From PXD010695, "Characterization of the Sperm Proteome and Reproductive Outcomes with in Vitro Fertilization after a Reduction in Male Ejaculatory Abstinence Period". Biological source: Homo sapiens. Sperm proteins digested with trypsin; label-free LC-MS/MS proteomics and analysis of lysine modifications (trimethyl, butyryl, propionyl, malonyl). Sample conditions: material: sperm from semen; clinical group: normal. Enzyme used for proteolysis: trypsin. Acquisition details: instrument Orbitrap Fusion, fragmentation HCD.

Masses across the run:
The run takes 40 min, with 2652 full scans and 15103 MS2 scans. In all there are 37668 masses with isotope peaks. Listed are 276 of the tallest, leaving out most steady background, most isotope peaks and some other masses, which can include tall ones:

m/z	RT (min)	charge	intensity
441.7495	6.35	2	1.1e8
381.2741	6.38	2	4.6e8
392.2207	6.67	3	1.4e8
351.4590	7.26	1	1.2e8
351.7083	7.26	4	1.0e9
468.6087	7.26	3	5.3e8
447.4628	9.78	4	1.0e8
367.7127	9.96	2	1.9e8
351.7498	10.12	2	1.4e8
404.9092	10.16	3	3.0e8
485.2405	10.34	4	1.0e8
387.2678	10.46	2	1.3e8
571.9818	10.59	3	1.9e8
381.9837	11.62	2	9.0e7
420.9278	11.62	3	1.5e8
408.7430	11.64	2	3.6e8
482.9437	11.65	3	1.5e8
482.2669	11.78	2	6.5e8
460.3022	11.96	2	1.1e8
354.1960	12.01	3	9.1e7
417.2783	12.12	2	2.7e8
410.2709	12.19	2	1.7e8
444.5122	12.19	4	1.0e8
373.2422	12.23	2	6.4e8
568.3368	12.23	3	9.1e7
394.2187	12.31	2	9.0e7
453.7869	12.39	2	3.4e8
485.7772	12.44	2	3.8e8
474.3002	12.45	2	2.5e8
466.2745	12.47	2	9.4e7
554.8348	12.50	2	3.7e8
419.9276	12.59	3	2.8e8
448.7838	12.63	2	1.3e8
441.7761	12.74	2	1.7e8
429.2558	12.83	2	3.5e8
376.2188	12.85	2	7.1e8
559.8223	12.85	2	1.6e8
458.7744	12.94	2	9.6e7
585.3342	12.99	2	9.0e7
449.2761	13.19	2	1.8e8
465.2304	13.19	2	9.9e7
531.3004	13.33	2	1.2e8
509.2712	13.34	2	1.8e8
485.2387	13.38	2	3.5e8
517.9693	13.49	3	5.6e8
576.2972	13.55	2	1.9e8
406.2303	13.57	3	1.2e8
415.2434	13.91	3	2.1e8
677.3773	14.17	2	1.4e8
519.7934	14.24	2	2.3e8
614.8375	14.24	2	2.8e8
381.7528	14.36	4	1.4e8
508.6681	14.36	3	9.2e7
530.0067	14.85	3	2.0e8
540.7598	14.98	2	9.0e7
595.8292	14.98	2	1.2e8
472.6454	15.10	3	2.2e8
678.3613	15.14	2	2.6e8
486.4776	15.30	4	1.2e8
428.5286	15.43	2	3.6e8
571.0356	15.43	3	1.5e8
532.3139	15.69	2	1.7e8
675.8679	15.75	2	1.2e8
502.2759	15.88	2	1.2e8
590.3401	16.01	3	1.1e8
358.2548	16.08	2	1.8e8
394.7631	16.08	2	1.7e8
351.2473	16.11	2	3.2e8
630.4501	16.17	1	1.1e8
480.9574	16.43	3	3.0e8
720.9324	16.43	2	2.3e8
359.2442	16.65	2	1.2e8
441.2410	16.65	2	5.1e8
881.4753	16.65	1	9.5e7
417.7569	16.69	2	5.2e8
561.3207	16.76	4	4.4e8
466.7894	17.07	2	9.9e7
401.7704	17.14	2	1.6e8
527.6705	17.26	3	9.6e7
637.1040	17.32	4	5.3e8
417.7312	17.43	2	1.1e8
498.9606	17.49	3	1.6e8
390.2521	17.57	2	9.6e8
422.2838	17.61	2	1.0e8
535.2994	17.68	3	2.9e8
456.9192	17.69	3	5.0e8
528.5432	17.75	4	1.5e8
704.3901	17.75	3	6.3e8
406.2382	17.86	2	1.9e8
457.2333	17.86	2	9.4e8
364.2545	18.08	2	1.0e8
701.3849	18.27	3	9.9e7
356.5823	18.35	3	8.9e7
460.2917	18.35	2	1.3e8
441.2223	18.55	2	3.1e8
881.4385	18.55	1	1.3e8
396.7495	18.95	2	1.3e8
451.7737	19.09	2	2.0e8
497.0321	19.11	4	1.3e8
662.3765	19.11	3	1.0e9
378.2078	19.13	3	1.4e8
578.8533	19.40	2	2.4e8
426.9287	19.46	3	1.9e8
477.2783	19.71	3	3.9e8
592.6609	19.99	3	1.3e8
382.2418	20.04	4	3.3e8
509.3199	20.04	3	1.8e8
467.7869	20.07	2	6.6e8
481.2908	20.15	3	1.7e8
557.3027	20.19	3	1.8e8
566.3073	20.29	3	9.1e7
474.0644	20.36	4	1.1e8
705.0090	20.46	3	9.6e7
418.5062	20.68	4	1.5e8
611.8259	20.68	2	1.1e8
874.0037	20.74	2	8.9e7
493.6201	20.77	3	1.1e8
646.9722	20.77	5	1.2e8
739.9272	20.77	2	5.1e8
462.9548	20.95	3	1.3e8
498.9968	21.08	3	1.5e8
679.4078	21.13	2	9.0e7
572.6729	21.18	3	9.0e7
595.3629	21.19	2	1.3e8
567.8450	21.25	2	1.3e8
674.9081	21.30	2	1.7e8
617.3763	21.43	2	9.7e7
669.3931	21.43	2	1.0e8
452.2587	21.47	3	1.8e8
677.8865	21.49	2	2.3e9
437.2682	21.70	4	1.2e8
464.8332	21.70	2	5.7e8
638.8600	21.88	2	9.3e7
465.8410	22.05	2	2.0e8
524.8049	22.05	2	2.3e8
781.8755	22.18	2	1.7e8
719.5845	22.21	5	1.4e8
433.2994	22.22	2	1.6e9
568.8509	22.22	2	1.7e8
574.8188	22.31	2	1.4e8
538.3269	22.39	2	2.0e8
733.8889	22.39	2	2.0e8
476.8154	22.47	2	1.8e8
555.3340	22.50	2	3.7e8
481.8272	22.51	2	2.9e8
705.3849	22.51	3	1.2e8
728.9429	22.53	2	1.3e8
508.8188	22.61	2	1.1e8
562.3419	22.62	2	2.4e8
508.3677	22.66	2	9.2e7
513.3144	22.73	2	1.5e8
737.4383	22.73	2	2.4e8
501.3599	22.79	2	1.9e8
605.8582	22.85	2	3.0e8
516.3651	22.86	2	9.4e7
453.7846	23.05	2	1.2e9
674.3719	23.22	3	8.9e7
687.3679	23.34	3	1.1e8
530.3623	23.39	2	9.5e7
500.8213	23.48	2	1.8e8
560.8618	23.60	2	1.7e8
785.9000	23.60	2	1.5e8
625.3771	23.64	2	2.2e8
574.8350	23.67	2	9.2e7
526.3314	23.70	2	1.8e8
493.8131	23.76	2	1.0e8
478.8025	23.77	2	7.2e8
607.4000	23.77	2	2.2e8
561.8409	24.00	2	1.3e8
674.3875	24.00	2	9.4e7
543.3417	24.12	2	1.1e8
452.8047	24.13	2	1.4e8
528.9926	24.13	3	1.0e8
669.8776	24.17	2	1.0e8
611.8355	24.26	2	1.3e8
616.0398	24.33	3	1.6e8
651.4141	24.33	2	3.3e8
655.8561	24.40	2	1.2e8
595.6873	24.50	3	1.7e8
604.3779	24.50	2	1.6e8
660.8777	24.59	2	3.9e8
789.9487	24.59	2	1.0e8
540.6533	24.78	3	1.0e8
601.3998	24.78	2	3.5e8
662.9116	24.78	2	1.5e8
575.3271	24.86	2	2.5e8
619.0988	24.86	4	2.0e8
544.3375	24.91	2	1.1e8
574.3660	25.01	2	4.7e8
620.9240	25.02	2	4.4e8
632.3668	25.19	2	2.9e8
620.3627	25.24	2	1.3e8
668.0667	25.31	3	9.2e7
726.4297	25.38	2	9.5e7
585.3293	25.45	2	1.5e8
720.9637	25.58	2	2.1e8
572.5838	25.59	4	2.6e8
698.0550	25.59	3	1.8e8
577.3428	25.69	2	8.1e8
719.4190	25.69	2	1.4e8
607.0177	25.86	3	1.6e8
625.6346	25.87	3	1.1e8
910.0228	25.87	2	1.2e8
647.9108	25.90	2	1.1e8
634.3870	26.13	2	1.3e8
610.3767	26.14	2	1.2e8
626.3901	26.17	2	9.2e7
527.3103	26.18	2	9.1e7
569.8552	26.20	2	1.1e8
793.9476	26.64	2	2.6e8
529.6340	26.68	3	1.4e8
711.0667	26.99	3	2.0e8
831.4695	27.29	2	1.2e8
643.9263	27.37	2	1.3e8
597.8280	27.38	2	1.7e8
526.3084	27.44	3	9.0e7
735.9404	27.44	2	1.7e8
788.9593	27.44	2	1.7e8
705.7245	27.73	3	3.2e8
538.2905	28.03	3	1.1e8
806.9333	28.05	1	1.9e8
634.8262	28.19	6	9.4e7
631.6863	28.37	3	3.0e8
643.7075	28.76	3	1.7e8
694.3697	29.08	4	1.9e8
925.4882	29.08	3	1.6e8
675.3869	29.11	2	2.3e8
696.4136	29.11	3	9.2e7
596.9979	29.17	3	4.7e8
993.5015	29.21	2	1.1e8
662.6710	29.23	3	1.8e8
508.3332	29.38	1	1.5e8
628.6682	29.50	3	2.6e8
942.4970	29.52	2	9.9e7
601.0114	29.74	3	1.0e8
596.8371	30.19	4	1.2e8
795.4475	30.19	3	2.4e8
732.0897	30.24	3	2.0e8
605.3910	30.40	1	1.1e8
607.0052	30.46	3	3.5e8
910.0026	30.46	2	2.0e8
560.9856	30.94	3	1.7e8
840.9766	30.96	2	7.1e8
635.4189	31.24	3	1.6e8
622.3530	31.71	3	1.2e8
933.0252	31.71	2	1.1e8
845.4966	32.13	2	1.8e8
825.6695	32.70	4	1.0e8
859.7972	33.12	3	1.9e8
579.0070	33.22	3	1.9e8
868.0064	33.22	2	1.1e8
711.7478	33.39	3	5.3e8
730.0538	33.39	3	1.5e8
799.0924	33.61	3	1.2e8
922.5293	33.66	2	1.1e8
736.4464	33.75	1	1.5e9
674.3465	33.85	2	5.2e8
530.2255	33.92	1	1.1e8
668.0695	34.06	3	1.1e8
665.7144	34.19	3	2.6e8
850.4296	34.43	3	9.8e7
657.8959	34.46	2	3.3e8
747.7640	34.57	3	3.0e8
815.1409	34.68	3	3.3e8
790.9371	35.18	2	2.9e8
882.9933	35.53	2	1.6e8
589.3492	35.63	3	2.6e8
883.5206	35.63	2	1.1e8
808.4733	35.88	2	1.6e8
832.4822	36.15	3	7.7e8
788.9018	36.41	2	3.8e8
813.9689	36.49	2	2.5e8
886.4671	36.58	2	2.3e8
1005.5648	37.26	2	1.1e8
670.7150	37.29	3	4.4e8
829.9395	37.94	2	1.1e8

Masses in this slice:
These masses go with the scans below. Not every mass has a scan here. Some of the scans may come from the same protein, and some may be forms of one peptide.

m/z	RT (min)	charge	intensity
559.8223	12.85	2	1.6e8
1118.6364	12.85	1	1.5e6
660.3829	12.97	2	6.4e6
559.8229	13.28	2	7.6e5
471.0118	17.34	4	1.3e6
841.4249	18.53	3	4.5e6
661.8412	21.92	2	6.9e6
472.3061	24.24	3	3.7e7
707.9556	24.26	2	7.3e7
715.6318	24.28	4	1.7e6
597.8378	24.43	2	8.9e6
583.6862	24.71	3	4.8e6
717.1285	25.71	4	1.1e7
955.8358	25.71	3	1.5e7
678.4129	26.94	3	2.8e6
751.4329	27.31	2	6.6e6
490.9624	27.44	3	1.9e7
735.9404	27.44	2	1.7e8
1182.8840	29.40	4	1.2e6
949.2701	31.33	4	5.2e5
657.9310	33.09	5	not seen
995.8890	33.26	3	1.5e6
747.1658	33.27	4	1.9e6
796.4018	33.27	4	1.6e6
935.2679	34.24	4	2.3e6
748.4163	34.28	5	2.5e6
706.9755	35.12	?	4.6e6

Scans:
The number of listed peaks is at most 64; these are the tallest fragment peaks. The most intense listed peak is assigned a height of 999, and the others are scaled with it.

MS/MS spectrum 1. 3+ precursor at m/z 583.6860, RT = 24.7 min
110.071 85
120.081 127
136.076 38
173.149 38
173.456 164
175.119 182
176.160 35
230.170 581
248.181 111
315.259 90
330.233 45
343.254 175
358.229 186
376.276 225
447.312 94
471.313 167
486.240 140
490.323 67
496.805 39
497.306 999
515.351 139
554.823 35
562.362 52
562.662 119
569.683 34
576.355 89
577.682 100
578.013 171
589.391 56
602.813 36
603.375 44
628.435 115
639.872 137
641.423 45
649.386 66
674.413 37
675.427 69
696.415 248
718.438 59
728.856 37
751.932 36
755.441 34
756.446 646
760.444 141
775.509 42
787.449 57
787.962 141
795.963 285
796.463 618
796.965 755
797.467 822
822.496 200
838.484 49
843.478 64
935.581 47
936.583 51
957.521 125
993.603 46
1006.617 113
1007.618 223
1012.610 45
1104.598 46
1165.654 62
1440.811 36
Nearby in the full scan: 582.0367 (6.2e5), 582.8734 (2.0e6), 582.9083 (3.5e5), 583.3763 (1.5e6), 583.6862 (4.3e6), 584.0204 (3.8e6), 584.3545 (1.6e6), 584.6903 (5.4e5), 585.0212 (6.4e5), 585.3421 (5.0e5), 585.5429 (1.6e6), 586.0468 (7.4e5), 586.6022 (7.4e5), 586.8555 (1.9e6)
Match: [+229.1629]-QLLGDSNFLK[+229.1629]R - 0.99
Annotated peaks: 120.081 = F immonium, 175.119 = y1, 230.170 = whole tag, 330.233 = a1, 358.229 = b1, 471.313 = b2, 497.306 = y6++, 515.351 = y2-NH3, 554.823 = y7++, 577.682 = precursor-H2O+++, 578.013 = precursor-NH3+++, 628.435 = y3-NH3, 639.872 = y9++, 641.423 = b4, 696.415 = y10++, 756.446 = b5, 775.509 = y4-NH3, 787.962 = b10++, 843.478 = b6, 957.521 = b7, 993.603 = y6, 1104.598 = b8, 1165.654 = y8

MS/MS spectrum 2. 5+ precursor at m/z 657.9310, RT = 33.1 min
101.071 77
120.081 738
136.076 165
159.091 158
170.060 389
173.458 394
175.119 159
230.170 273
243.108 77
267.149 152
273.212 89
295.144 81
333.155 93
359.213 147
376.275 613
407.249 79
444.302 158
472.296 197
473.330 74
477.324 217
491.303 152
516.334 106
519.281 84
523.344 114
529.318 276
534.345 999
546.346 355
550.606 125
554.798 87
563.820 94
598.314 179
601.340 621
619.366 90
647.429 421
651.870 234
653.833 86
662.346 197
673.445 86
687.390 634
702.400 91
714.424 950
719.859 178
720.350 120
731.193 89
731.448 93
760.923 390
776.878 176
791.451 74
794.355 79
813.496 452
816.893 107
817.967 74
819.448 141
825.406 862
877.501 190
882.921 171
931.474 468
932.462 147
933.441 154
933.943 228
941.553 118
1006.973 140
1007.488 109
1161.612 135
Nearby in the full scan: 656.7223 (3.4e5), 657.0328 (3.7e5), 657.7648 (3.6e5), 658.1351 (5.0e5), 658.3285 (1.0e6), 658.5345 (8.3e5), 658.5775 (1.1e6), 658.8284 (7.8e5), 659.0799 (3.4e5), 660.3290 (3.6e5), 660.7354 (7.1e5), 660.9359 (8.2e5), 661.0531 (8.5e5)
Match: [+229.1629]-SSEM[+15.9949]NVLIPTEGGDFNEFPVPEQFK[+229.1629] - 0.60
Annotated peaks: 101.071 = Q immonium, 120.081 = F immonium, 230.170 = whole tag, 376.275 = y1, 523.344 = y2, 794.355 = b5, 877.501 = y5

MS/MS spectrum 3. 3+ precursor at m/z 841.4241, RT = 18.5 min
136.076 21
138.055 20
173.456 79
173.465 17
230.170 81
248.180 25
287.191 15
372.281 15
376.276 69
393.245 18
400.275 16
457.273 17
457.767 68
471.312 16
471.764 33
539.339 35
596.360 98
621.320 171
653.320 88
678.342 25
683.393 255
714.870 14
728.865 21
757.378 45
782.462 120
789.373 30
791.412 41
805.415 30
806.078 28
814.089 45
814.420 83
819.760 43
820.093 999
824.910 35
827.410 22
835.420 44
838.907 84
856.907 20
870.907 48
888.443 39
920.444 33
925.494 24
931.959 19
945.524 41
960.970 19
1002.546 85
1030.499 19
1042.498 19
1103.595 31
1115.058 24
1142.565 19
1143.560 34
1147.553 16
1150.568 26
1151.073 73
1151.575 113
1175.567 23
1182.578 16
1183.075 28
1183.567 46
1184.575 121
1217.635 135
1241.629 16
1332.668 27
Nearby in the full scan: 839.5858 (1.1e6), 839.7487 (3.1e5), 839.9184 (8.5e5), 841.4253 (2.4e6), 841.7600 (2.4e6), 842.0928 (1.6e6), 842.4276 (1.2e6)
Match: [+229.1629]-GIAGREEM[+15.9949]TDNTGYVSGYK[+229.1629] - 0.99
Annotated peaks: 136.076 = Y immonium, 230.170 = whole tag, 287.191 = b1, 372.281 = a2, 376.276 = y1, 400.275 = b2, 471.312 = b3, 471.764 = b7++, 539.339 = y2, 596.360 = y3, 653.320 = b10++, 683.393 = y4, 782.462 = y5, 789.373 = b13++, 820.093 = precursor-CH4SO+++, 835.420 = precursor-H2O+++, 870.907 = b14++, 920.444 = b15++, 925.494 = b7-NH3, 945.524 = y6, 1002.546 = y7, 1103.595 = y8, 1217.635 = y9, 1241.629 = b10-CH4SO, 1332.668 = y10

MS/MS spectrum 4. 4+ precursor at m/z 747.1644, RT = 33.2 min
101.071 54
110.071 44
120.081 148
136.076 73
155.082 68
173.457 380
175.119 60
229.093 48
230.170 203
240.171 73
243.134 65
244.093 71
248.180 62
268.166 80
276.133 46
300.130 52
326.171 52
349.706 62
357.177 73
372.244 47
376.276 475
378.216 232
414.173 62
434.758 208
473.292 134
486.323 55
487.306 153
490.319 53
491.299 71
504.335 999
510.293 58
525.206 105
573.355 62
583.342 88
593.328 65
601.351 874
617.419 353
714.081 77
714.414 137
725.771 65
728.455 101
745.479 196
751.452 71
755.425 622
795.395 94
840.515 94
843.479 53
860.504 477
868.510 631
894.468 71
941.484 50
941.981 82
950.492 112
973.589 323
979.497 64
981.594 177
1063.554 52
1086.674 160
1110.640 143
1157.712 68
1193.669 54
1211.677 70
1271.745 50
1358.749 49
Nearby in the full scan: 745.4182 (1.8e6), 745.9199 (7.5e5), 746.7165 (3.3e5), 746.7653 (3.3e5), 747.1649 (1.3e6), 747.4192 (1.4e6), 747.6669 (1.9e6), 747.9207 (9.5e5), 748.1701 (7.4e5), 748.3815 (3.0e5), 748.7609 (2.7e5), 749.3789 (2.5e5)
Match: [+229.1629]-AATQPGLLETFQNNNALLDQIQK[+229.1629] - 0.99
Annotated peaks: 101.071 = Q immonium, 120.081 = F immonium, 155.082 = PG internal, 229.093 = NN internal, 230.170 = whole tag, 243.134 = LE internal, 244.093 = DQ internal, 268.166 = PGL internal, 276.133 = FQ internal, 300.130 = NNA internal, 357.177 = LDQ internal, 372.244 = b2, 376.276 = y1, 414.173 = NNNA internal, 473.292 = b3, 486.323 = y2-H2O, 504.335 = y2, 510.293 = PGLLE internal, 573.355 = a4, 583.342 = b4-H2O, 601.351 = b4, 617.419 = y3, 728.455 = y4-NH3, 745.479 = y4, 755.425 = b6, 840.515 = a7, 843.479 = y5-NH3, 860.504 = y5, 868.510 = b7, 973.589 = y6, 981.594 = b8, 1086.674 = y7, 1110.640 = b9, 1157.712 = y8, 1193.669 = b10-H2O, 1211.677 = b10, 1271.745 = y9, 1358.749 = b11

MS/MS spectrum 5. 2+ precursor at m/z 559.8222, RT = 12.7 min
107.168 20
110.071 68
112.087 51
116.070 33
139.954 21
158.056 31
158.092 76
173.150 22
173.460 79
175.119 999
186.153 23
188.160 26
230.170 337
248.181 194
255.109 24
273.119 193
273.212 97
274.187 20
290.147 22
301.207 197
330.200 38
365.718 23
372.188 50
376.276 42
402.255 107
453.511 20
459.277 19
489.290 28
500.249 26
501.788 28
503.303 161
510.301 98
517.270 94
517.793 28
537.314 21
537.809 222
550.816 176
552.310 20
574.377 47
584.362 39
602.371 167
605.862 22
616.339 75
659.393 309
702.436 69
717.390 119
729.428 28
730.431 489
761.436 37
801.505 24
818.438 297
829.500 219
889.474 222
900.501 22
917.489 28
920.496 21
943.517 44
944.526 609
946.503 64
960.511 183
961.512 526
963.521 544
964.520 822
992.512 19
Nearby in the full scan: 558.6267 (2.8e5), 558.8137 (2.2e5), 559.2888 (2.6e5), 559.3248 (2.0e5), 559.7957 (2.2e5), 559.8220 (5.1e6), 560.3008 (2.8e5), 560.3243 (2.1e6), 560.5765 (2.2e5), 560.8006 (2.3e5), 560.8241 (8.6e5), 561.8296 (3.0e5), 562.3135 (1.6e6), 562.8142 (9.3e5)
Match: [+229.1629]-ATTVGAVDR - 0.99
Annotated peaks: 112.087 = R-NH3 immonium, 158.092 = y1-NH3, 175.119 = y1, 230.170 = whole tag, 273.119 = y2-NH3, 273.212 = a1, 290.147 = y2, 301.207 = b1, 372.188 = y3-NH3, 402.255 = b2, 500.249 = y5-NH3, 503.303 = b3, 517.270 = y5, 550.816 = precursor-H2O++, 574.377 = a4, 584.362 = b4-H2O, 602.371 = b4, 616.339 = y6, 659.393 = b5, 702.436 = a6, 717.390 = y7, 730.431 = b6, 801.505 = a7, 818.438 = y8, 829.500 = b7, 944.526 = b8

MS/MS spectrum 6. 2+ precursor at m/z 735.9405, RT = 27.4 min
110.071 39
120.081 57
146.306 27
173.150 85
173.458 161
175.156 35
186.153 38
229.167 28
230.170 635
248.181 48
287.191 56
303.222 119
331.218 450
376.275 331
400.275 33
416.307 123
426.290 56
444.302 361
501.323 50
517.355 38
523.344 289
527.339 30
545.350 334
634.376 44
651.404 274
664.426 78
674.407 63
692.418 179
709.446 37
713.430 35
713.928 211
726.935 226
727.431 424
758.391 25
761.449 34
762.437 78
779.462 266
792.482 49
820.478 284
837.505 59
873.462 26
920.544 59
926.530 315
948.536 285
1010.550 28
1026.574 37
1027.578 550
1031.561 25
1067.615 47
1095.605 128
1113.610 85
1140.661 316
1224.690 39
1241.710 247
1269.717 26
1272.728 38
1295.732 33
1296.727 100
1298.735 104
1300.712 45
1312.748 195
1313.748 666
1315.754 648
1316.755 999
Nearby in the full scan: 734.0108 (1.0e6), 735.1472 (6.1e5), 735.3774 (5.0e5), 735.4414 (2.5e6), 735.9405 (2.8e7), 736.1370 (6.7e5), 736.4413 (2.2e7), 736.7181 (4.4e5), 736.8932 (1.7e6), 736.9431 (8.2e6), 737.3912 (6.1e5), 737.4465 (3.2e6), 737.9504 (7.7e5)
Match: [+229.1629]-TITFQQFK[+229.1629] - 0.99
Annotated peaks: 120.081 = F immonium, 230.170 = whole tag, 303.222 = a1, 331.218 = b1, 376.275 = y1, 416.307 = a2, 426.290 = b2-H2O, 444.302 = b2, 517.355 = a3, 523.344 = y2, 527.339 = b3-H2O, 545.350 = b3, 634.376 = y3-NH3, 651.404 = y3, 664.426 = a4, 674.407 = b4-H2O, 692.418 = b4, 726.935 = precursor-H2O++, 727.431 = precursor-NH3++, 761.449 = y4-H2O, 762.437 = y4-NH3, 779.462 = y4, 792.482 = a5, 820.478 = b5, 920.544 = a6, 926.530 = y5, 948.536 = b6, 1010.550 = y6-NH3, 1027.578 = y6, 1067.615 = a7, 1095.605 = b7, 1140.661 = y7

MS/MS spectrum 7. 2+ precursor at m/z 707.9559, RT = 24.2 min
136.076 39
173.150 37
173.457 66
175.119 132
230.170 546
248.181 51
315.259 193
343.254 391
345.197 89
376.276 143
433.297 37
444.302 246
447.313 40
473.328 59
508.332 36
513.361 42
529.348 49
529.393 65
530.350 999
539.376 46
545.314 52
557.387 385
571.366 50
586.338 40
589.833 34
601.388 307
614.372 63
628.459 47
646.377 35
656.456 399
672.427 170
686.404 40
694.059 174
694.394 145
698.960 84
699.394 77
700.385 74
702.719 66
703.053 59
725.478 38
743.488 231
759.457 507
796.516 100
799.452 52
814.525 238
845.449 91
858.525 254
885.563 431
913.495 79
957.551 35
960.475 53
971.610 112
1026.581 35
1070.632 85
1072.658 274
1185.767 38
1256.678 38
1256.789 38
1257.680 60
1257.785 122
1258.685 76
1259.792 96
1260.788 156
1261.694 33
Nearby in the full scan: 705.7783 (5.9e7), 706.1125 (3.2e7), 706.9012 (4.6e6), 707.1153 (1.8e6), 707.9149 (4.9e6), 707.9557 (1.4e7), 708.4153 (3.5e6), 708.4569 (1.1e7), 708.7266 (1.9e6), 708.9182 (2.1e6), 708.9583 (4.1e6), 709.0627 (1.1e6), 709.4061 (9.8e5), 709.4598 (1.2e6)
Match: [+229.1629]-ITLVSAAPGK[+229.1629] - 0.99
Annotated peaks: 230.170 = whole tag, 315.259 = a1, 343.254 = b1, 376.276 = y1, 433.297 = y2, 444.302 = b2, 529.393 = a3, 530.350 = y3, 539.376 = b3-H2O, 557.387 = b3, 601.388 = y4, 628.459 = a4, 656.456 = b4, 672.427 = y5, 725.478 = b5-H2O, 743.488 = b5, 759.457 = y6, 796.516 = b6-H2O, 814.525 = b6, 858.525 = y7, 885.563 = b7, 971.610 = y8, 1072.658 = y9

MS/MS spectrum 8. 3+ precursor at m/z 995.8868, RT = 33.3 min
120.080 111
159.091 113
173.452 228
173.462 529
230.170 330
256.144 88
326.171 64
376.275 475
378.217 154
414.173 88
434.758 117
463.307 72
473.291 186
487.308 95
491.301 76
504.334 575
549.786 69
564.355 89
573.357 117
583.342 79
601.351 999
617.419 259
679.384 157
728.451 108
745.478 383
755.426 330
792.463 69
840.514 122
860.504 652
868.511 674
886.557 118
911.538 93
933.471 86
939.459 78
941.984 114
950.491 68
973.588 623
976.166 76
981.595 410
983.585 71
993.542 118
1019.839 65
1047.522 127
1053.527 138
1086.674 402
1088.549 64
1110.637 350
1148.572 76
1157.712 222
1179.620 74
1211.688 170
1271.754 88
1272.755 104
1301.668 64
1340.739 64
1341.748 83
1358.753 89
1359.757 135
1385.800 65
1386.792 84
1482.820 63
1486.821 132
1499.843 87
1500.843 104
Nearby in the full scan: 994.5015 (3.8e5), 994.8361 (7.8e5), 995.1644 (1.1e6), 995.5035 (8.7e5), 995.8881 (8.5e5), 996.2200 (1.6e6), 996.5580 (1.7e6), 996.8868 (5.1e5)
The same neutral mass as scan 4, at another charge and at about the same time. Recurring here: that scan's y2, y3, y4, y5, y6, y7, y8 and y9.
Match: [+229.1629]-AATQPGLLETFQNNNALLDQIQK[+229.1629] - 0.99
Annotated peaks: 120.080 = F immonium, 230.170 = whole tag, 376.275 = y1, 414.173 = NNNA internal, 473.291 = b3, 487.308 = y2-NH3, 504.334 = y2, 573.357 = a4, 583.342 = b4-H2O, 601.351 = b4, 617.419 = y3, 728.451 = y4-NH3, 745.478 = y4, 755.426 = b6, 840.514 = a7, 860.504 = y5, 868.511 = b7, 973.588 = y6, 981.595 = b8, 1086.674 = y7, 1110.637 = b9, 1157.712 = y8, 1211.688 = b10, 1271.754 = y9, 1272.755 = y9 isotope, 1340.739 = b11-H2O, 1341.748 = b11-H2O isotope, 1358.753 = b11, 1359.757 = b11 isotope, 1385.800 = y10, 1386.792 = y10 isotope, 1482.820 = y11-NH3, 1486.821 = b12, 1499.843 = y11, 1500.843 = y11 isotope

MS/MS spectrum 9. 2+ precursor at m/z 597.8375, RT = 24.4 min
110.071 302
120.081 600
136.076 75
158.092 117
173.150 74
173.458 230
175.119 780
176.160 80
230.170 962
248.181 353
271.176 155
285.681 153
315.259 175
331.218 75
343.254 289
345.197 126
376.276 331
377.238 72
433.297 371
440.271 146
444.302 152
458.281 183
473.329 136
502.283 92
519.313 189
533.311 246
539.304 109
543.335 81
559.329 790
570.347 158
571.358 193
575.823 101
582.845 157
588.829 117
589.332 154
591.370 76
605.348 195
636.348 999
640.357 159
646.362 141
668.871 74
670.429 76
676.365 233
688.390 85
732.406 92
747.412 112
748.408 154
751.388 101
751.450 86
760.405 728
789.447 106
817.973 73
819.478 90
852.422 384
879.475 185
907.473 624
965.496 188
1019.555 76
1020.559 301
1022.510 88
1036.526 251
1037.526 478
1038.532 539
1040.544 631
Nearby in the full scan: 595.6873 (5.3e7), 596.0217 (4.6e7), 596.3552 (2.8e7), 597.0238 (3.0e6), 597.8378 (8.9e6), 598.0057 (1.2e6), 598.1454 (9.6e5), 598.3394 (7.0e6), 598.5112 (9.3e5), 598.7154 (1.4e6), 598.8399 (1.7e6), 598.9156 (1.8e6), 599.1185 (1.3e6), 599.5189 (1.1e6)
Match: [+229.1629]-LTDSNFLR - 0.99
Annotated peaks: 120.081 = F immonium, 158.092 = y1-NH3, 175.119 = y1, 230.170 = whole tag, 271.176 = y2-NH3, 315.259 = a1, 343.254 = b1, 444.302 = b2, 559.329 = b3, 588.829 = precursor-H2O++, 589.332 = precursor-H2O++ isotope, 636.348 = y5, 646.362 = b4, 732.406 = a5, 760.405 = b5, 852.422 = y7, 879.475 = a6, 907.473 = b6, 1020.559 = b7

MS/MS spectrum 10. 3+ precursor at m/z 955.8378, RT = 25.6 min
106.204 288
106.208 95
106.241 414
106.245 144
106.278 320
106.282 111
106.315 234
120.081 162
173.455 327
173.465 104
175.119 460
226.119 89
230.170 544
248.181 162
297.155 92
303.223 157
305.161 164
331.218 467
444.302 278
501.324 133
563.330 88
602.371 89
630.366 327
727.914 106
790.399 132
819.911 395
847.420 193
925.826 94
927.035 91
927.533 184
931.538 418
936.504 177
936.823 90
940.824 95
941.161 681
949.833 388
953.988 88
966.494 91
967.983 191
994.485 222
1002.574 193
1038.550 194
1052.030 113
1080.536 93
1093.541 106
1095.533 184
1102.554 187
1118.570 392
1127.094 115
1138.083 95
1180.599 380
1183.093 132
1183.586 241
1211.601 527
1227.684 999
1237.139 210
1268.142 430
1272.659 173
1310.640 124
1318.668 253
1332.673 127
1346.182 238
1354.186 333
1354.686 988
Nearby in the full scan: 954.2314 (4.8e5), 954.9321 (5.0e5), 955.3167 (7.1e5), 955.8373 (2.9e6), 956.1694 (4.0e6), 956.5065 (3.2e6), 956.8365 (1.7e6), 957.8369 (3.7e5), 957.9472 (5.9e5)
Match: [+229.1629]-TLGEC[+57.0215]GFTSQTARPQAPATVGLAFR - 0.99
Annotated peaks: 120.081 = F immonium, 175.119 = y1, 226.119 = PQ internal, 230.170 = whole tag, 297.155 = PQA internal, 303.223 = a1, 305.161 = y2-NH3, 331.218 = b1, 444.302 = b2, 501.324 = b3, 563.330 = y5, 602.371 = a4, 630.366 = b4, 727.914 = y14++, 790.399 = b5, 819.911 = b13++, 847.420 = b6, 931.538 = y9, 936.504 = y18++, 949.833 = precursor-H2O+++, 966.494 = a7, 967.983 = b16++, 994.485 = b7, 1002.574 = y10, 1038.550 = y20++, 1052.030 = b18++, 1093.541 = b19-H2O++, 1095.533 = b8, 1102.554 = b19++, 1118.570 = y21++, 1180.599 = b21++, 1183.093 = y22++, 1183.586 = y22++ isotope, 1211.601 = y23++, 1227.684 = y12, 1237.139 = b22++, 1268.142 = y24++, 1272.659 = b23++, 1346.182 = b24++

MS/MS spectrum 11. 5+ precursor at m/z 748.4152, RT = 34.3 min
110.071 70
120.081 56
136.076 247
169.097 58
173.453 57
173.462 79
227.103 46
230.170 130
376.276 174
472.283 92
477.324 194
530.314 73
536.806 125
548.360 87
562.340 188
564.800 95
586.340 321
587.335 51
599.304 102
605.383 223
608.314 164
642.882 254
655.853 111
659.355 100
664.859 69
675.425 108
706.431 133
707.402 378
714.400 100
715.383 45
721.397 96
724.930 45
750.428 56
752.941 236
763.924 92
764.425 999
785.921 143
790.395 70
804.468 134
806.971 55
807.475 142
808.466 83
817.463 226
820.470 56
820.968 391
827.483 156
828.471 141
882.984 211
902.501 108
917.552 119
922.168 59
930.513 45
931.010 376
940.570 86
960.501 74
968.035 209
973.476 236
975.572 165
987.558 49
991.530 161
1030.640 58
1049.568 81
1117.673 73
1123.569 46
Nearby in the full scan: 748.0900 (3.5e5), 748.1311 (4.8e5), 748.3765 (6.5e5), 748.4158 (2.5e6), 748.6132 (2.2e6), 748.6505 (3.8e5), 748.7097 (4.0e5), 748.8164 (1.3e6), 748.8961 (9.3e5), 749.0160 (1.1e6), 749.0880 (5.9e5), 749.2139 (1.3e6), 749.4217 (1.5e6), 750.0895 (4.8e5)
Match: [+229.1629]-GK[+229.1629]SPDEVLENIYGLMEGK[+229.1629]DPATTGATK[+229.1629] - 0.99
Annotated peaks: 136.076 = Y immonium, 169.097 = PA internal, 230.170 = whole tag, 376.276 = y1, 472.283 = b5++, 477.324 = y2, 530.314 = GK[+229.1629]D internal, 536.806 = b6++, 548.360 = y3, 586.340 = b7++, 605.383 = y4, 642.882 = b8++, 659.355 = EGK[+229.1629]D internal, 706.431 = y5, 707.402 = b9++, 752.941 = y11++, 764.425 = b10++, 807.475 = y6, 817.463 = y12++, 820.968 = b11++, 882.984 = y13++, 902.501 = b12++, 930.513 = y14-H2O++, 931.010 = b13++, 968.035 = y15++, 975.572 = y8, 987.558 = b14++, 1049.568 = y16++

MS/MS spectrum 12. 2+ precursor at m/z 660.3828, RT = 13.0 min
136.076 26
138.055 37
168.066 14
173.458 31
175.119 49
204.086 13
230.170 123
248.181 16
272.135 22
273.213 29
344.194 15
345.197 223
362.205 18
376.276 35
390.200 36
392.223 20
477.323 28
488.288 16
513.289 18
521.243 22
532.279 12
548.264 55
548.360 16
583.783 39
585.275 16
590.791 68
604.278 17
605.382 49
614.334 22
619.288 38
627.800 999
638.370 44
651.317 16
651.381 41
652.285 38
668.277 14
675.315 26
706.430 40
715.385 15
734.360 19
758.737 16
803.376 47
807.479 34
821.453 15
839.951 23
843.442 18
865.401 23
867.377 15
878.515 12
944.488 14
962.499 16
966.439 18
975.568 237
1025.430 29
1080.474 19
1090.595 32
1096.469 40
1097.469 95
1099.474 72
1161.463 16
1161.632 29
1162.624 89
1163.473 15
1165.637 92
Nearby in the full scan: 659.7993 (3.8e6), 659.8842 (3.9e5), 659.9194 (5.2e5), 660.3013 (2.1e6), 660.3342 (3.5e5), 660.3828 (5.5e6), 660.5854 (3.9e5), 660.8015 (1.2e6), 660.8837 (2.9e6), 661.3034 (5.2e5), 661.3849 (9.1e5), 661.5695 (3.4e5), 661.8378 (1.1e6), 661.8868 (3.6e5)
Compared with scan 11, this peptide measures about 2418.29 Da lighter. Shared peaks include scan 11's y1, y2, y3, y4, y5, y6 and y8.
Match: [+229.1629]-DPATTGATK[+229.1629] - 0.99
Annotated peaks: 230.170 = whole tag, 345.197 = b1, 376.276 = y1, 477.323 = y2, 488.288 = y8++, 513.289 = b3, 548.360 = y3, 605.382 = y4, 614.334 = b4, 651.381 = precursor-H2O++, 706.430 = y5, 715.385 = b5, 807.479 = y6, 843.442 = b7, 878.515 = y7, 944.488 = b8, 975.568 = y8

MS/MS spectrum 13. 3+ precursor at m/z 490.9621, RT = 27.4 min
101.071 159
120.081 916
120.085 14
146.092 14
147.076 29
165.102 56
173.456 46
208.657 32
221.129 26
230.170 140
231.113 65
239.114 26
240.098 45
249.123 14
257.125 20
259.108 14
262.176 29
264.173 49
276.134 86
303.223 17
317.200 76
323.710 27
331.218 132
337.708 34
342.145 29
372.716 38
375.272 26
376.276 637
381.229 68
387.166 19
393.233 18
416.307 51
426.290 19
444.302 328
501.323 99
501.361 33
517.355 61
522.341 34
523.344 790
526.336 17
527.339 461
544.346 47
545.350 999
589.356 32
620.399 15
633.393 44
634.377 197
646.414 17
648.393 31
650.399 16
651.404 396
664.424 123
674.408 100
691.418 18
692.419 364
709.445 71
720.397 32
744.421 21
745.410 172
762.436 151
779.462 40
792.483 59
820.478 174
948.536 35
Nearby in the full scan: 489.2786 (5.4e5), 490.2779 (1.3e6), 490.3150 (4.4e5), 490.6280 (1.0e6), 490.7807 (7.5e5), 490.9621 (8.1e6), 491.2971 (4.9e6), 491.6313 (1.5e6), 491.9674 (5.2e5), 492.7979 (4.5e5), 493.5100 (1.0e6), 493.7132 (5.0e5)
Same neutral mass as scan 6, at another charge and at about the same time. Recurring here: that scan's b3, b4, b5, b6, y1, y2, y3 and y4.
Match: [+229.1629]-TITFQQFK[+229.1629] - 0.99
Annotated peaks: 101.071 = Q immonium, 120.081 = F immonium, 221.129 = TF-CO internal, 230.170 = whole tag, 231.113 = TF-H2O internal, 249.123 = TF internal, 257.125 = QQ internal, 262.176 = y2++, 276.134 = FQ internal, 303.223 = a1, 331.218 = b1, 376.276 = y1, 416.307 = a2, 426.290 = b2-H2O, 444.302 = b2, 517.355 = a3, 523.344 = y2, 527.339 = b3-H2O, 545.350 = b3, 633.393 = y3-H2O, 634.377 = y3-NH3, 651.404 = y3, 664.424 = a4, 674.408 = b4-H2O, 692.419 = b4, 762.436 = y4-NH3, 779.462 = y4, 792.483 = a5, 820.478 = b5, 948.536 = b6

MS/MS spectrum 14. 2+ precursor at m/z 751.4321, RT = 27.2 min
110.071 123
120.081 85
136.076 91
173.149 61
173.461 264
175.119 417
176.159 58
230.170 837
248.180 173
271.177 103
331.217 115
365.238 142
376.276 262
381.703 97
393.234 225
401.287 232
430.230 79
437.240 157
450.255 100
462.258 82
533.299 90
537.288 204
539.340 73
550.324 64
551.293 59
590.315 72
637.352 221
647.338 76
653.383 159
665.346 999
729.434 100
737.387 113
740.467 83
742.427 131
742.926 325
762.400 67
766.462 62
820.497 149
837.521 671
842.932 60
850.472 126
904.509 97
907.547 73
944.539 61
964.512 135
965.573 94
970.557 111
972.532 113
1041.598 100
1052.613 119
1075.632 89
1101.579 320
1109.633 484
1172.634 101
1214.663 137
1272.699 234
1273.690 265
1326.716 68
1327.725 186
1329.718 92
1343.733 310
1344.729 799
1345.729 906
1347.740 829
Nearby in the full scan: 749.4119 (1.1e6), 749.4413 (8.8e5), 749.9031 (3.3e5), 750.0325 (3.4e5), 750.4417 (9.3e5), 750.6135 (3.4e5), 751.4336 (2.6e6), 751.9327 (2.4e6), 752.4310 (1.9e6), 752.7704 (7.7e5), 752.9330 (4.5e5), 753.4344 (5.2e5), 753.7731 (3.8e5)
Match: [+229.1629]-YGSQPPIELLR - 0.99
Annotated peaks: 136.076 = Y immonium, 175.119 = y1, 230.170 = whole tag, 271.177 = y2-NH3, 365.238 = a1, 393.234 = b1, 401.287 = y3, 437.240 = PPIE internal, 450.255 = b2, 537.288 = b3, 550.324 = PPIEL internal, 637.352 = a4, 647.338 = b4-H2O, 665.346 = b4, 740.467 = y6, 742.427 = precursor-H2O++, 742.926 = precursor-NH3++, 762.400 = b5, 820.497 = y7-NH3, 837.521 = y7, 944.539 = a7, 965.573 = y8, 972.532 = b7, 1052.613 = y9, 1101.579 = b8, 1109.633 = y10, 1214.663 = b9

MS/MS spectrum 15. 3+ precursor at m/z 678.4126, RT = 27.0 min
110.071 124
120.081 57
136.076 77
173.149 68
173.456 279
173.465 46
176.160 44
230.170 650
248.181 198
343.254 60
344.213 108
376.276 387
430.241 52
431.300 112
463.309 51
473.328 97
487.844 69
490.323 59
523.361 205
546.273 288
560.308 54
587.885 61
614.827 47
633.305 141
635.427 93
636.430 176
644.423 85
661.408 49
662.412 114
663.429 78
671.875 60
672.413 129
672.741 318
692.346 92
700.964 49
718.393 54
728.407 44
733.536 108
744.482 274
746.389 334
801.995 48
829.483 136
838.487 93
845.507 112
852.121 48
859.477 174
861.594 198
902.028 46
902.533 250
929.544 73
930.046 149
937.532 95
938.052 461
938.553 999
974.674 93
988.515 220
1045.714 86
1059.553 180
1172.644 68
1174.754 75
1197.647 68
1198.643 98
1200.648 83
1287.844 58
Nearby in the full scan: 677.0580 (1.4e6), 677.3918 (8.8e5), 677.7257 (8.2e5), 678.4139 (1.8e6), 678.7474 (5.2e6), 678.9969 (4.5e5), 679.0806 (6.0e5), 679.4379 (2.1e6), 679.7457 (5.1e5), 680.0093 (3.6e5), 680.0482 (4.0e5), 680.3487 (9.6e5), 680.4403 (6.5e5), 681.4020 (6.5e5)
Match: [+229.1629]-NSDSILEAIQK[+229.1629]K[+229.1629] - 0.99
Annotated peaks: 230.170 = whole tag, 344.213 = b1, 376.276 = y1, 431.300 = y3++, 487.844 = y4++, 523.361 = y5++, 546.273 = b3, 587.885 = y6++, 633.305 = b4, 644.423 = y7++, 672.413 = precursor-H2O+++, 672.741 = precursor-NH3+++, 700.964 = y8++, 718.393 = a5, 733.536 = y2, 744.482 = y9++, 746.389 = b5, 801.995 = y10++, 829.483 = b11++, 845.507 = y11++, 859.477 = b6, 861.594 = y3, 974.674 = y4, 988.515 = b7, 1045.714 = y5, 1059.553 = b8, 1172.644 = b9, 1174.754 = y6, 1287.844 = y7

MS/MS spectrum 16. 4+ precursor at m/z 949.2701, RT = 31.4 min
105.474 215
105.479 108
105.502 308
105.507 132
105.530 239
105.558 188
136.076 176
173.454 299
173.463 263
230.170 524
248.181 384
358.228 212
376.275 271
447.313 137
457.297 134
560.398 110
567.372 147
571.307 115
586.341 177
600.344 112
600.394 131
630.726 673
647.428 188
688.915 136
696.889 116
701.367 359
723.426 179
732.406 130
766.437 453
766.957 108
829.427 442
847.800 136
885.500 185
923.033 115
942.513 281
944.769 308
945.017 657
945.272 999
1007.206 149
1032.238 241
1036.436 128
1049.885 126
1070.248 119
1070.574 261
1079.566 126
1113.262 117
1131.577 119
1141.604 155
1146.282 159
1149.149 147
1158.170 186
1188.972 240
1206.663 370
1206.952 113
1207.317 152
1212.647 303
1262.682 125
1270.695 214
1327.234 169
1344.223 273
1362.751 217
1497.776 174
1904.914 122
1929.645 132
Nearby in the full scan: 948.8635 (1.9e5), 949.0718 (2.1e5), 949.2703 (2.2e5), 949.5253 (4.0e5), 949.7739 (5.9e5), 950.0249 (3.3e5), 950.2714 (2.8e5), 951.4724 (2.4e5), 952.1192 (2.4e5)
Match: [+229.1629]-QVEDQIQALQDEYDK[+229.1629]GVNEK[+229.1629]ESLAK[+229.1629] - 0.99
Annotated peaks: 136.076 = Y immonium, 230.170 = whole tag, 358.228 = b1, 376.275 = y1, 447.313 = y2, 457.297 = b2, 560.398 = y3, 567.372 = y6++, 586.341 = b3, 630.726 = y11+++, 647.428 = y4, 688.915 = y8++, 701.367 = b4, 723.426 = y13+++, 766.437 = y14+++, 766.957 = y10++, 829.427 = b5, 942.513 = b6, 944.769 = precursor-H2O++++, 945.017 = precursor-NH3++++, 945.272 = precursor-NH3++++ isotope, 1049.885 = b21+++, 1070.248 = y22+++, 1070.574 = b7, 1113.262 = y23+++, 1131.577 = b15++, 1141.604 = b8, 1146.282 = y24+++, 1149.149 = y14++, 1206.663 = y15++, 1270.695 = y16++, 1327.234 = y17++, 1362.751 = y18++, 1497.776 = b11, 1904.914 = b14

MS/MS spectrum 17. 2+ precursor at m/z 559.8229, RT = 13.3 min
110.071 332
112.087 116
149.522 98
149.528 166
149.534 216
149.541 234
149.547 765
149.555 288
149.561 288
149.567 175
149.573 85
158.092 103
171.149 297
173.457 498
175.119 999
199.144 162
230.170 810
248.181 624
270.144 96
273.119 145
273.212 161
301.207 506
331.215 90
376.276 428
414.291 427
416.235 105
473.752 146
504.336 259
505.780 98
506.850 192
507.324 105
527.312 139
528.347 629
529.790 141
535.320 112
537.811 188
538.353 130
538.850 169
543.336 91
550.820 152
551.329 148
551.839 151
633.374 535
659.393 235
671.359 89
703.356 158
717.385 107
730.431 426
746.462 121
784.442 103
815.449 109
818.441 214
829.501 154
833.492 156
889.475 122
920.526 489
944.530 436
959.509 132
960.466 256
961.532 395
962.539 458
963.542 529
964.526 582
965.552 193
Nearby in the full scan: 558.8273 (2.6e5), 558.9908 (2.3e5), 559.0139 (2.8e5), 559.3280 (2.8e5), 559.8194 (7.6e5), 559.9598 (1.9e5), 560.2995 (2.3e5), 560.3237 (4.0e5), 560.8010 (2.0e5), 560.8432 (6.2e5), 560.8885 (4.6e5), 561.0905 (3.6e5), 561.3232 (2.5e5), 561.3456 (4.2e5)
The same precursor as scan 5. The peaks in common include that scan's b1, b5, b6, b7, b8, y1, y7 and y8.
Match: [+229.1629]-ATTVGAVDR - 0.99
Annotated peaks: 112.087 = R-NH3 immonium, 158.092 = y1-NH3, 175.119 = y1, 230.170 = whole tag, 273.119 = y2-NH3, 273.212 = a1, 301.207 = b1, 550.820 = precursor-H2O++, 659.393 = b5, 717.385 = y7, 730.431 = b6, 818.441 = y8, 829.501 = b7, 944.530 = b8

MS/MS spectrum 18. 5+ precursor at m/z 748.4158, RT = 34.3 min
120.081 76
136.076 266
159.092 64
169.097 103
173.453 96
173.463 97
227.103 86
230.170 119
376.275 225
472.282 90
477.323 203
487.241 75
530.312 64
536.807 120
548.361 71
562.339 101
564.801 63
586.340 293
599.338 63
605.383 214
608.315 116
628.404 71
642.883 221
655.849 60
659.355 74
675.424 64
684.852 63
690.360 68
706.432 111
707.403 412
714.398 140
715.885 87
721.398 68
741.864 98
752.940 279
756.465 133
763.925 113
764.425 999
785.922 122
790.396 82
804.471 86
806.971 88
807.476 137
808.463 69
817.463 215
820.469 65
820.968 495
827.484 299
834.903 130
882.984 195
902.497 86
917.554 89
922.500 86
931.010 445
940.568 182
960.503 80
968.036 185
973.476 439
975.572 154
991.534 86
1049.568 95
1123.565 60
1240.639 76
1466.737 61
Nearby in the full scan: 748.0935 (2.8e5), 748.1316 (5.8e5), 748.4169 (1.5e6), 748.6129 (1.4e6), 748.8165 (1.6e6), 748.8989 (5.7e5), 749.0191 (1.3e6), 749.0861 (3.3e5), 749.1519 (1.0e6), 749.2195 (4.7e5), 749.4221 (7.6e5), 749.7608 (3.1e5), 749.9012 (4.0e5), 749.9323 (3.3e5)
Same precursor as scan 11 and at about the same time. Shared peaks include scan 11's y5, y6, y8, y11++, y12++, y13++, y15++ and y16++.
Match: [+229.1629]-GK[+229.1629]SPDEVLENIYGLMEGK[+229.1629]DPATTGATK[+229.1629] - 0.99
Annotated peaks: 136.076 = Y immonium, 169.097 = PA internal, 230.170 = whole tag, 376.275 = y1, 472.282 = b5++, 477.323 = y2, 530.312 = GK[+229.1629]D internal, 536.807 = b6++, 548.361 = y3, 586.340 = b7++, 605.383 = y4, 642.883 = b8++, 659.355 = EGK[+229.1629]D internal, 706.432 = y5, 707.403 = b9++, 752.940 = y11++, 764.425 = b10++, 807.476 = y6, 808.463 = y12-H2O++, 817.463 = y12++, 820.968 = b11++, 882.984 = y13++, 902.497 = b12++, 922.500 = b13-NH3++, 931.010 = b13++, 968.036 = y15++, 975.572 = y8, 1049.568 = y16++

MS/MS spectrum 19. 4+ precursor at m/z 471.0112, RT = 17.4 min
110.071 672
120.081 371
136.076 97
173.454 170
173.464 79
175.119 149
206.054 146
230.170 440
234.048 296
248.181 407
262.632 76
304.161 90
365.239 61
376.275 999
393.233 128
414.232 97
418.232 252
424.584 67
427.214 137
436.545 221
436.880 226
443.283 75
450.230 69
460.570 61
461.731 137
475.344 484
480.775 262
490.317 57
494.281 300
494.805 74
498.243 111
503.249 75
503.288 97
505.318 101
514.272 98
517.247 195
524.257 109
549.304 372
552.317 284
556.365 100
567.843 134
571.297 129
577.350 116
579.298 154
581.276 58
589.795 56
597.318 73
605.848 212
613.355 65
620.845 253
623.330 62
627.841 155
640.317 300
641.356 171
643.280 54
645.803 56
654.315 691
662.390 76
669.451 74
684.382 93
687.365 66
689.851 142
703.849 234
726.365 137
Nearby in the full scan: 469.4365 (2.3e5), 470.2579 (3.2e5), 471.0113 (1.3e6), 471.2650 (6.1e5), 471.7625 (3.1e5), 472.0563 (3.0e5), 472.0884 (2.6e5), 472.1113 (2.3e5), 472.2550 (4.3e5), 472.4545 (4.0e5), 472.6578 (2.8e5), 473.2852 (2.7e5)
Match: [+229.1629]-YTFHDREEVVK[+229.1629] - 0.99
Annotated peaks: 110.071 = H immonium, 120.081 = F immonium, 136.076 = Y immonium, 230.170 = whole tag, 365.239 = a1, 376.275 = y1, 393.233 = b1, 414.232 = y8+++, 436.545 = b8+++, 436.880 = b8+++ isotope, 475.344 = y2, 494.281 = b2, 494.805 = y6++, 552.317 = y7++, 581.276 = b7-NH3++, 589.795 = b7++, 613.355 = a3, 620.845 = y8++, 645.803 = b8-NH3++, 654.315 = b8++, 703.849 = b9++

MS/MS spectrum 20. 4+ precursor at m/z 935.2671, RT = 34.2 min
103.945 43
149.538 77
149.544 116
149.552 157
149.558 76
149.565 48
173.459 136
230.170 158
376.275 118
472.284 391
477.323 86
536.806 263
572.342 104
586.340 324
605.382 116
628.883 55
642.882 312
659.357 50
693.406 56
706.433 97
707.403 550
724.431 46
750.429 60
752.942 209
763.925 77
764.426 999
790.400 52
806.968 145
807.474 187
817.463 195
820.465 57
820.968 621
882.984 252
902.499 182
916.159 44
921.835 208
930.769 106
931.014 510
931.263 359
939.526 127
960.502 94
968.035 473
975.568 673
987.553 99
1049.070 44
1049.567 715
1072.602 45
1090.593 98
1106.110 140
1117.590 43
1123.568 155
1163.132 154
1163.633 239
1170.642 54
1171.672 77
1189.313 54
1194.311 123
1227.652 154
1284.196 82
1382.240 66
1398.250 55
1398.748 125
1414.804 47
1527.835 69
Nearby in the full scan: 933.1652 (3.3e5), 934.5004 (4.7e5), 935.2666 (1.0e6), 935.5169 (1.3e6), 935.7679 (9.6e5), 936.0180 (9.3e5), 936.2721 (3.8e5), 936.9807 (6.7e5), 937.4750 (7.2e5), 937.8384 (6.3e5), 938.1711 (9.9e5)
The same neutral mass as scan 11, at another charge and at about the same time. The peaks in common include that scan's y5, y6, y8, y11++, y12++, y13++, y15++ and y16++.
Match: [+229.1629]-GK[+229.1629]SPDEVLENIYGLMEGK[+229.1629]DPATTGATK[+229.1629] - 0.99
Annotated peaks: 230.170 = whole tag, 376.275 = y1, 472.284 = b5++, 477.323 = y2, 536.806 = b6++, 586.340 = b7++, 605.382 = y4, 642.882 = b8++, 659.357 = EGK[+229.1629]D internal, 706.433 = y5, 707.403 = b9++, 724.431 = y10++, 752.942 = y11++, 764.426 = b10++, 807.474 = y6, 817.463 = y12++, 820.968 = b11++, 882.984 = y13++, 902.499 = b12++, 921.835 = b19+++, 930.769 = precursor-H2O++++, 931.014 = b13++, 939.526 = y14++, 968.035 = y15++, 975.568 = y8, 987.553 = b14++, 1049.567 = y16++, 1072.602 = b6, 1090.593 = y9, 1106.110 = y17++, 1117.590 = b16++, 1163.132 = y18++, 1163.633 = y18++ isotope, 1171.672 = b7, 1227.652 = y19++, 1284.196 = y20++, 1382.240 = b19++, 1398.250 = y22++, 1398.748 = y22++ isotope, 1527.835 = b10

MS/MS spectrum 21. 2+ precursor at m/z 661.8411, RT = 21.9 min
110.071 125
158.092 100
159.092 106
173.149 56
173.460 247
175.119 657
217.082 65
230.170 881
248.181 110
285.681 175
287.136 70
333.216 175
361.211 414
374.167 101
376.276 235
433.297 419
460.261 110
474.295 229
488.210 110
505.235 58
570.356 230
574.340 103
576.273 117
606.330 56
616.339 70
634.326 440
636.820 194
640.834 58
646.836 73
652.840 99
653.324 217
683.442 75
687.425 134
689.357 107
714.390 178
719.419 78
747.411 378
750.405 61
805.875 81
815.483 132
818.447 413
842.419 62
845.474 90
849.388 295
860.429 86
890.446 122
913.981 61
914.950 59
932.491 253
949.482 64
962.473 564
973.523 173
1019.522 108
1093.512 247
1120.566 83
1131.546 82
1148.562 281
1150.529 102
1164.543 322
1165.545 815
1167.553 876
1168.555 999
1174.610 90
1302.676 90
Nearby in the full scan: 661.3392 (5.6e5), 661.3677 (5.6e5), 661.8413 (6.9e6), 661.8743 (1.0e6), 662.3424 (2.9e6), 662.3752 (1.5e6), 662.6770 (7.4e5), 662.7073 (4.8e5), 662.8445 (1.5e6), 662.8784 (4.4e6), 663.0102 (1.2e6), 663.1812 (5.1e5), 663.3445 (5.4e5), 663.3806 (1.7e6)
Match: [+229.1629]-MLC[+57.0215]LANSER - 0.99
Annotated peaks: 158.092 = y1-NH3, 175.119 = y1, 230.170 = whole tag, 287.136 = y2-NH3, 333.216 = a1, 361.211 = b1, 374.167 = y3-NH3, 474.295 = b2, 488.210 = y4-NH3, 505.235 = y4, 576.273 = y5, 606.330 = a3, 634.326 = b3, 652.840 = precursor-H2O++, 653.324 = precursor-NH3++, 689.357 = y6, 719.419 = a4, 747.411 = b4, 818.447 = b5, 849.388 = y7, 932.491 = b6, 962.473 = y8, 1019.522 = b7, 1120.566 = a8, 1131.546 = b8-NH3, 1148.562 = b8

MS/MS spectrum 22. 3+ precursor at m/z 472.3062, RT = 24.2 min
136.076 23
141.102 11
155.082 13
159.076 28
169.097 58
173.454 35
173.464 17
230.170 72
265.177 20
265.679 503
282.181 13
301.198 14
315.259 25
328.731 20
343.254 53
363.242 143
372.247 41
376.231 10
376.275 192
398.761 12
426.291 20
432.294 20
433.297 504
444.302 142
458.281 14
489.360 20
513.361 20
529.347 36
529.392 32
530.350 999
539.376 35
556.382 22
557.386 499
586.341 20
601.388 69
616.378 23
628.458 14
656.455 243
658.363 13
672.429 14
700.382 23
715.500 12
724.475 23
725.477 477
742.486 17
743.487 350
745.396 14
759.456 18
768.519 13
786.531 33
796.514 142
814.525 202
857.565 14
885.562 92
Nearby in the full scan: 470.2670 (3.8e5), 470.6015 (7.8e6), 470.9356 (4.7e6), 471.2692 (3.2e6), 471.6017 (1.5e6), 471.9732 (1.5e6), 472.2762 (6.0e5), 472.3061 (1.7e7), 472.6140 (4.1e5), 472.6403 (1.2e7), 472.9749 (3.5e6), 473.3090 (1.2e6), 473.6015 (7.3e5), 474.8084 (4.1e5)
Same neutral mass as scan 7, in a different charge state and at about the same time. The peaks in common include that scan's b6, b7, y1, y2, y3, y4, y5 and y6.
Match: [+229.1629]-ITLVSAAPGK[+229.1629] - 0.99
Annotated peaks: 141.102 = AP-CO internal, 155.082 = PG internal, 159.076 = SA internal, 169.097 = AP internal, 230.170 = whole tag, 265.679 = y3++, 301.198 = y4++, 315.259 = a1, 343.254 = b1, 376.275 = y1, 426.291 = b2-H2O, 433.297 = y2, 444.302 = b2, 529.392 = a3, 530.350 = y3, 539.376 = b3-H2O, 557.386 = b3, 601.388 = y4, 628.458 = a4, 656.455 = b4, 672.429 = y5, 725.477 = b5-H2O, 743.487 = b5, 759.456 = y6, 786.531 = a6, 796.514 = b6-H2O, 814.525 = b6, 857.565 = a7, 885.562 = b7

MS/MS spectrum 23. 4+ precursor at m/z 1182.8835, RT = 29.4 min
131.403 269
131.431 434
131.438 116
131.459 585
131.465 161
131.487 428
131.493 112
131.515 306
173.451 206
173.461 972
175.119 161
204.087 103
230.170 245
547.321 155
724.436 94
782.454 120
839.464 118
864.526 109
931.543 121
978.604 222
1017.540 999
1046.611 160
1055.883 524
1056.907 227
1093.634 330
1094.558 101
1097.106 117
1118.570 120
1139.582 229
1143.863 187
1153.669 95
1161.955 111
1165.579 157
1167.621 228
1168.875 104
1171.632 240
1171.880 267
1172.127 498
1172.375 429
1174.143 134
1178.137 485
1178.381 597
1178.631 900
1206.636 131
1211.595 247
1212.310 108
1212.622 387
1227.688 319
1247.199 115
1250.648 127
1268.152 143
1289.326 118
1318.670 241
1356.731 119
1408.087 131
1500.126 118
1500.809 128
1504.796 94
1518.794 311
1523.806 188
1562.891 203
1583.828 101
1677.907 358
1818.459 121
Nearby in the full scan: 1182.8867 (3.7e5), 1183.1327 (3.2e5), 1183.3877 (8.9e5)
Match: [+229.1629]-LYK[+229.1629]DDQLLDDGK[+229.1629]TLGEC[+57.0215]GFTSQTARPQAPATVGLAFR via the M+1 peak - 0.90
Annotated peaks: 175.119 = y1, 230.170 = whole tag, 547.321 = b5++, 724.436 = b8++, 839.464 = b10++, 931.543 = y9, 978.604 = b4, 1017.540 = y27+++, 1046.611 = b12++, 1055.883 = y28+++, 1093.634 = b5, 1118.570 = y21++, 1153.669 = b14++, 1167.621 = b25+++, 1178.137 = precursor-H2O++++, 1178.381 = precursor-NH3++++, 1178.631 = precursor-NH3++++ isotope, 1211.595 = y23++, 1212.310 = y32+++, 1227.688 = y12, 1250.648 = y33+++, 1268.152 = y24++, 1318.670 = y25++, 1408.087 = b33+++, 1562.891 = b9, 1677.907 = b10

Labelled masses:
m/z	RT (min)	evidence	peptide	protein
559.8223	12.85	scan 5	[+229.1629]-ATTVGAVDR	TPPP2
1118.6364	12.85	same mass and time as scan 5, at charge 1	[+229.1629]-ATTVGAVDR	TPPP2
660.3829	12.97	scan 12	[+229.1629]-DPATTGATK[+229.1629]	TPPP2
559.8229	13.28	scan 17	[+229.1629]-ATTVGAVDR	TPPP2
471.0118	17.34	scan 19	[+229.1629]-YTFHDREEVVK[+229.1629]	DNAH6
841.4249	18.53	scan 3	[+229.1629]-GIAGREEM[+15.9949]TDNTGYVSGYK[+229.1629]	TPPP2
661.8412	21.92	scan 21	[+229.1629]-MLC[+57.0215]LANSER	DNAH6
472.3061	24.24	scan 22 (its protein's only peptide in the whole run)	[+229.1629]-ITLVSAAPGK[+229.1629]	ACOT13 (rests on one peptide)
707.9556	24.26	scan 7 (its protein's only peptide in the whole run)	[+229.1629]-ITLVSAAPGK[+229.1629]	ACOT13 (rests on one peptide)
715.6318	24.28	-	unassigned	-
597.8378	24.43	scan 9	[+229.1629]-LTDSNFLR	DNAH6
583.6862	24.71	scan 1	[+229.1629]-QLLGDSNFLK[+229.1629]R	DNAH6
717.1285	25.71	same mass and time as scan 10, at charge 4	[+229.1629]-TLGEC[+57.0215]GFTSQTARPQAPATVGLAFR	ELOB
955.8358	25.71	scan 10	[+229.1629]-TLGEC[+57.0215]GFTSQTARPQAPATVGLAFR	ELOB
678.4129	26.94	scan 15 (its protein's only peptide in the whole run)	[+229.1629]-NSDSILEAIQK[+229.1629]K[+229.1629]	NDUFV2 (rests on one peptide)
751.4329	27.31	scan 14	[+229.1629]-YGSQPPIELLR	DNAH6
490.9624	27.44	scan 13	[+229.1629]-TITFQQFK[+229.1629]	TPPP2
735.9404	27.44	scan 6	[+229.1629]-TITFQQFK[+229.1629]	TPPP2
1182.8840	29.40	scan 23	[+229.1629]-LYK[+229.1629]DDQLLDDGK[+229.1629]TLGEC[+57.0215]GFTSQTARPQAPATVGLAFR via the M+1 peak	ELOB
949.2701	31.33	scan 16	[+229.1629]-QVEDQIQALQDEYDK[+229.1629]GVNEK[+229.1629]ESLAK[+229.1629]	DNAH6
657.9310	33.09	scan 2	[+229.1629]-SSEM[+15.9949]NVLIPTEGGDFNEFPVPEQFK[+229.1629] (uncertain)	CAP1, if the peptide is right
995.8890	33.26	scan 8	[+229.1629]-AATQPGLLETFQNNNALLDQIQK[+229.1629]	DNAH6
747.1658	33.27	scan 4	[+229.1629]-AATQPGLLETFQNNNALLDQIQK[+229.1629]	DNAH6
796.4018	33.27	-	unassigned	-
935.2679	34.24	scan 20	[+229.1629]-GK[+229.1629]SPDEVLENIYGLMEGK[+229.1629]DPATTGATK[+229.1629]	TPPP2
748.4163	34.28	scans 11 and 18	[+229.1629]-GK[+229.1629]SPDEVLENIYGLMEGK[+229.1629]DPATTGATK[+229.1629]	TPPP2
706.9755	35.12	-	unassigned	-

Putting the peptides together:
- Scans 1, 4, 8, 9, 14, 16, 19 and 21: 7 peptides of Dynein axonemal heavy chain 6 (DNAH6, Q9C0G6). These scans cover residues 170-180, 1154-1176, 1858-1866, 2174-2184, 2830-2840, 2928-2952 and 3103-3110 of its 4158 residues.
- Scans 3, 5, 6, 11, 12, 13, 17, 18 and 20: 5 peptides of Tubulin polymerization-promoting protein family member 2 (TPPP2, P59282). These scans cover residues 64-71, 84-119 and 142-160 of its 170 residues.
- Scans 10 and 23: 2 peptides of Elongin-B (ELOB, Q15370). These scans cover residues 44-80 of its 118 residues.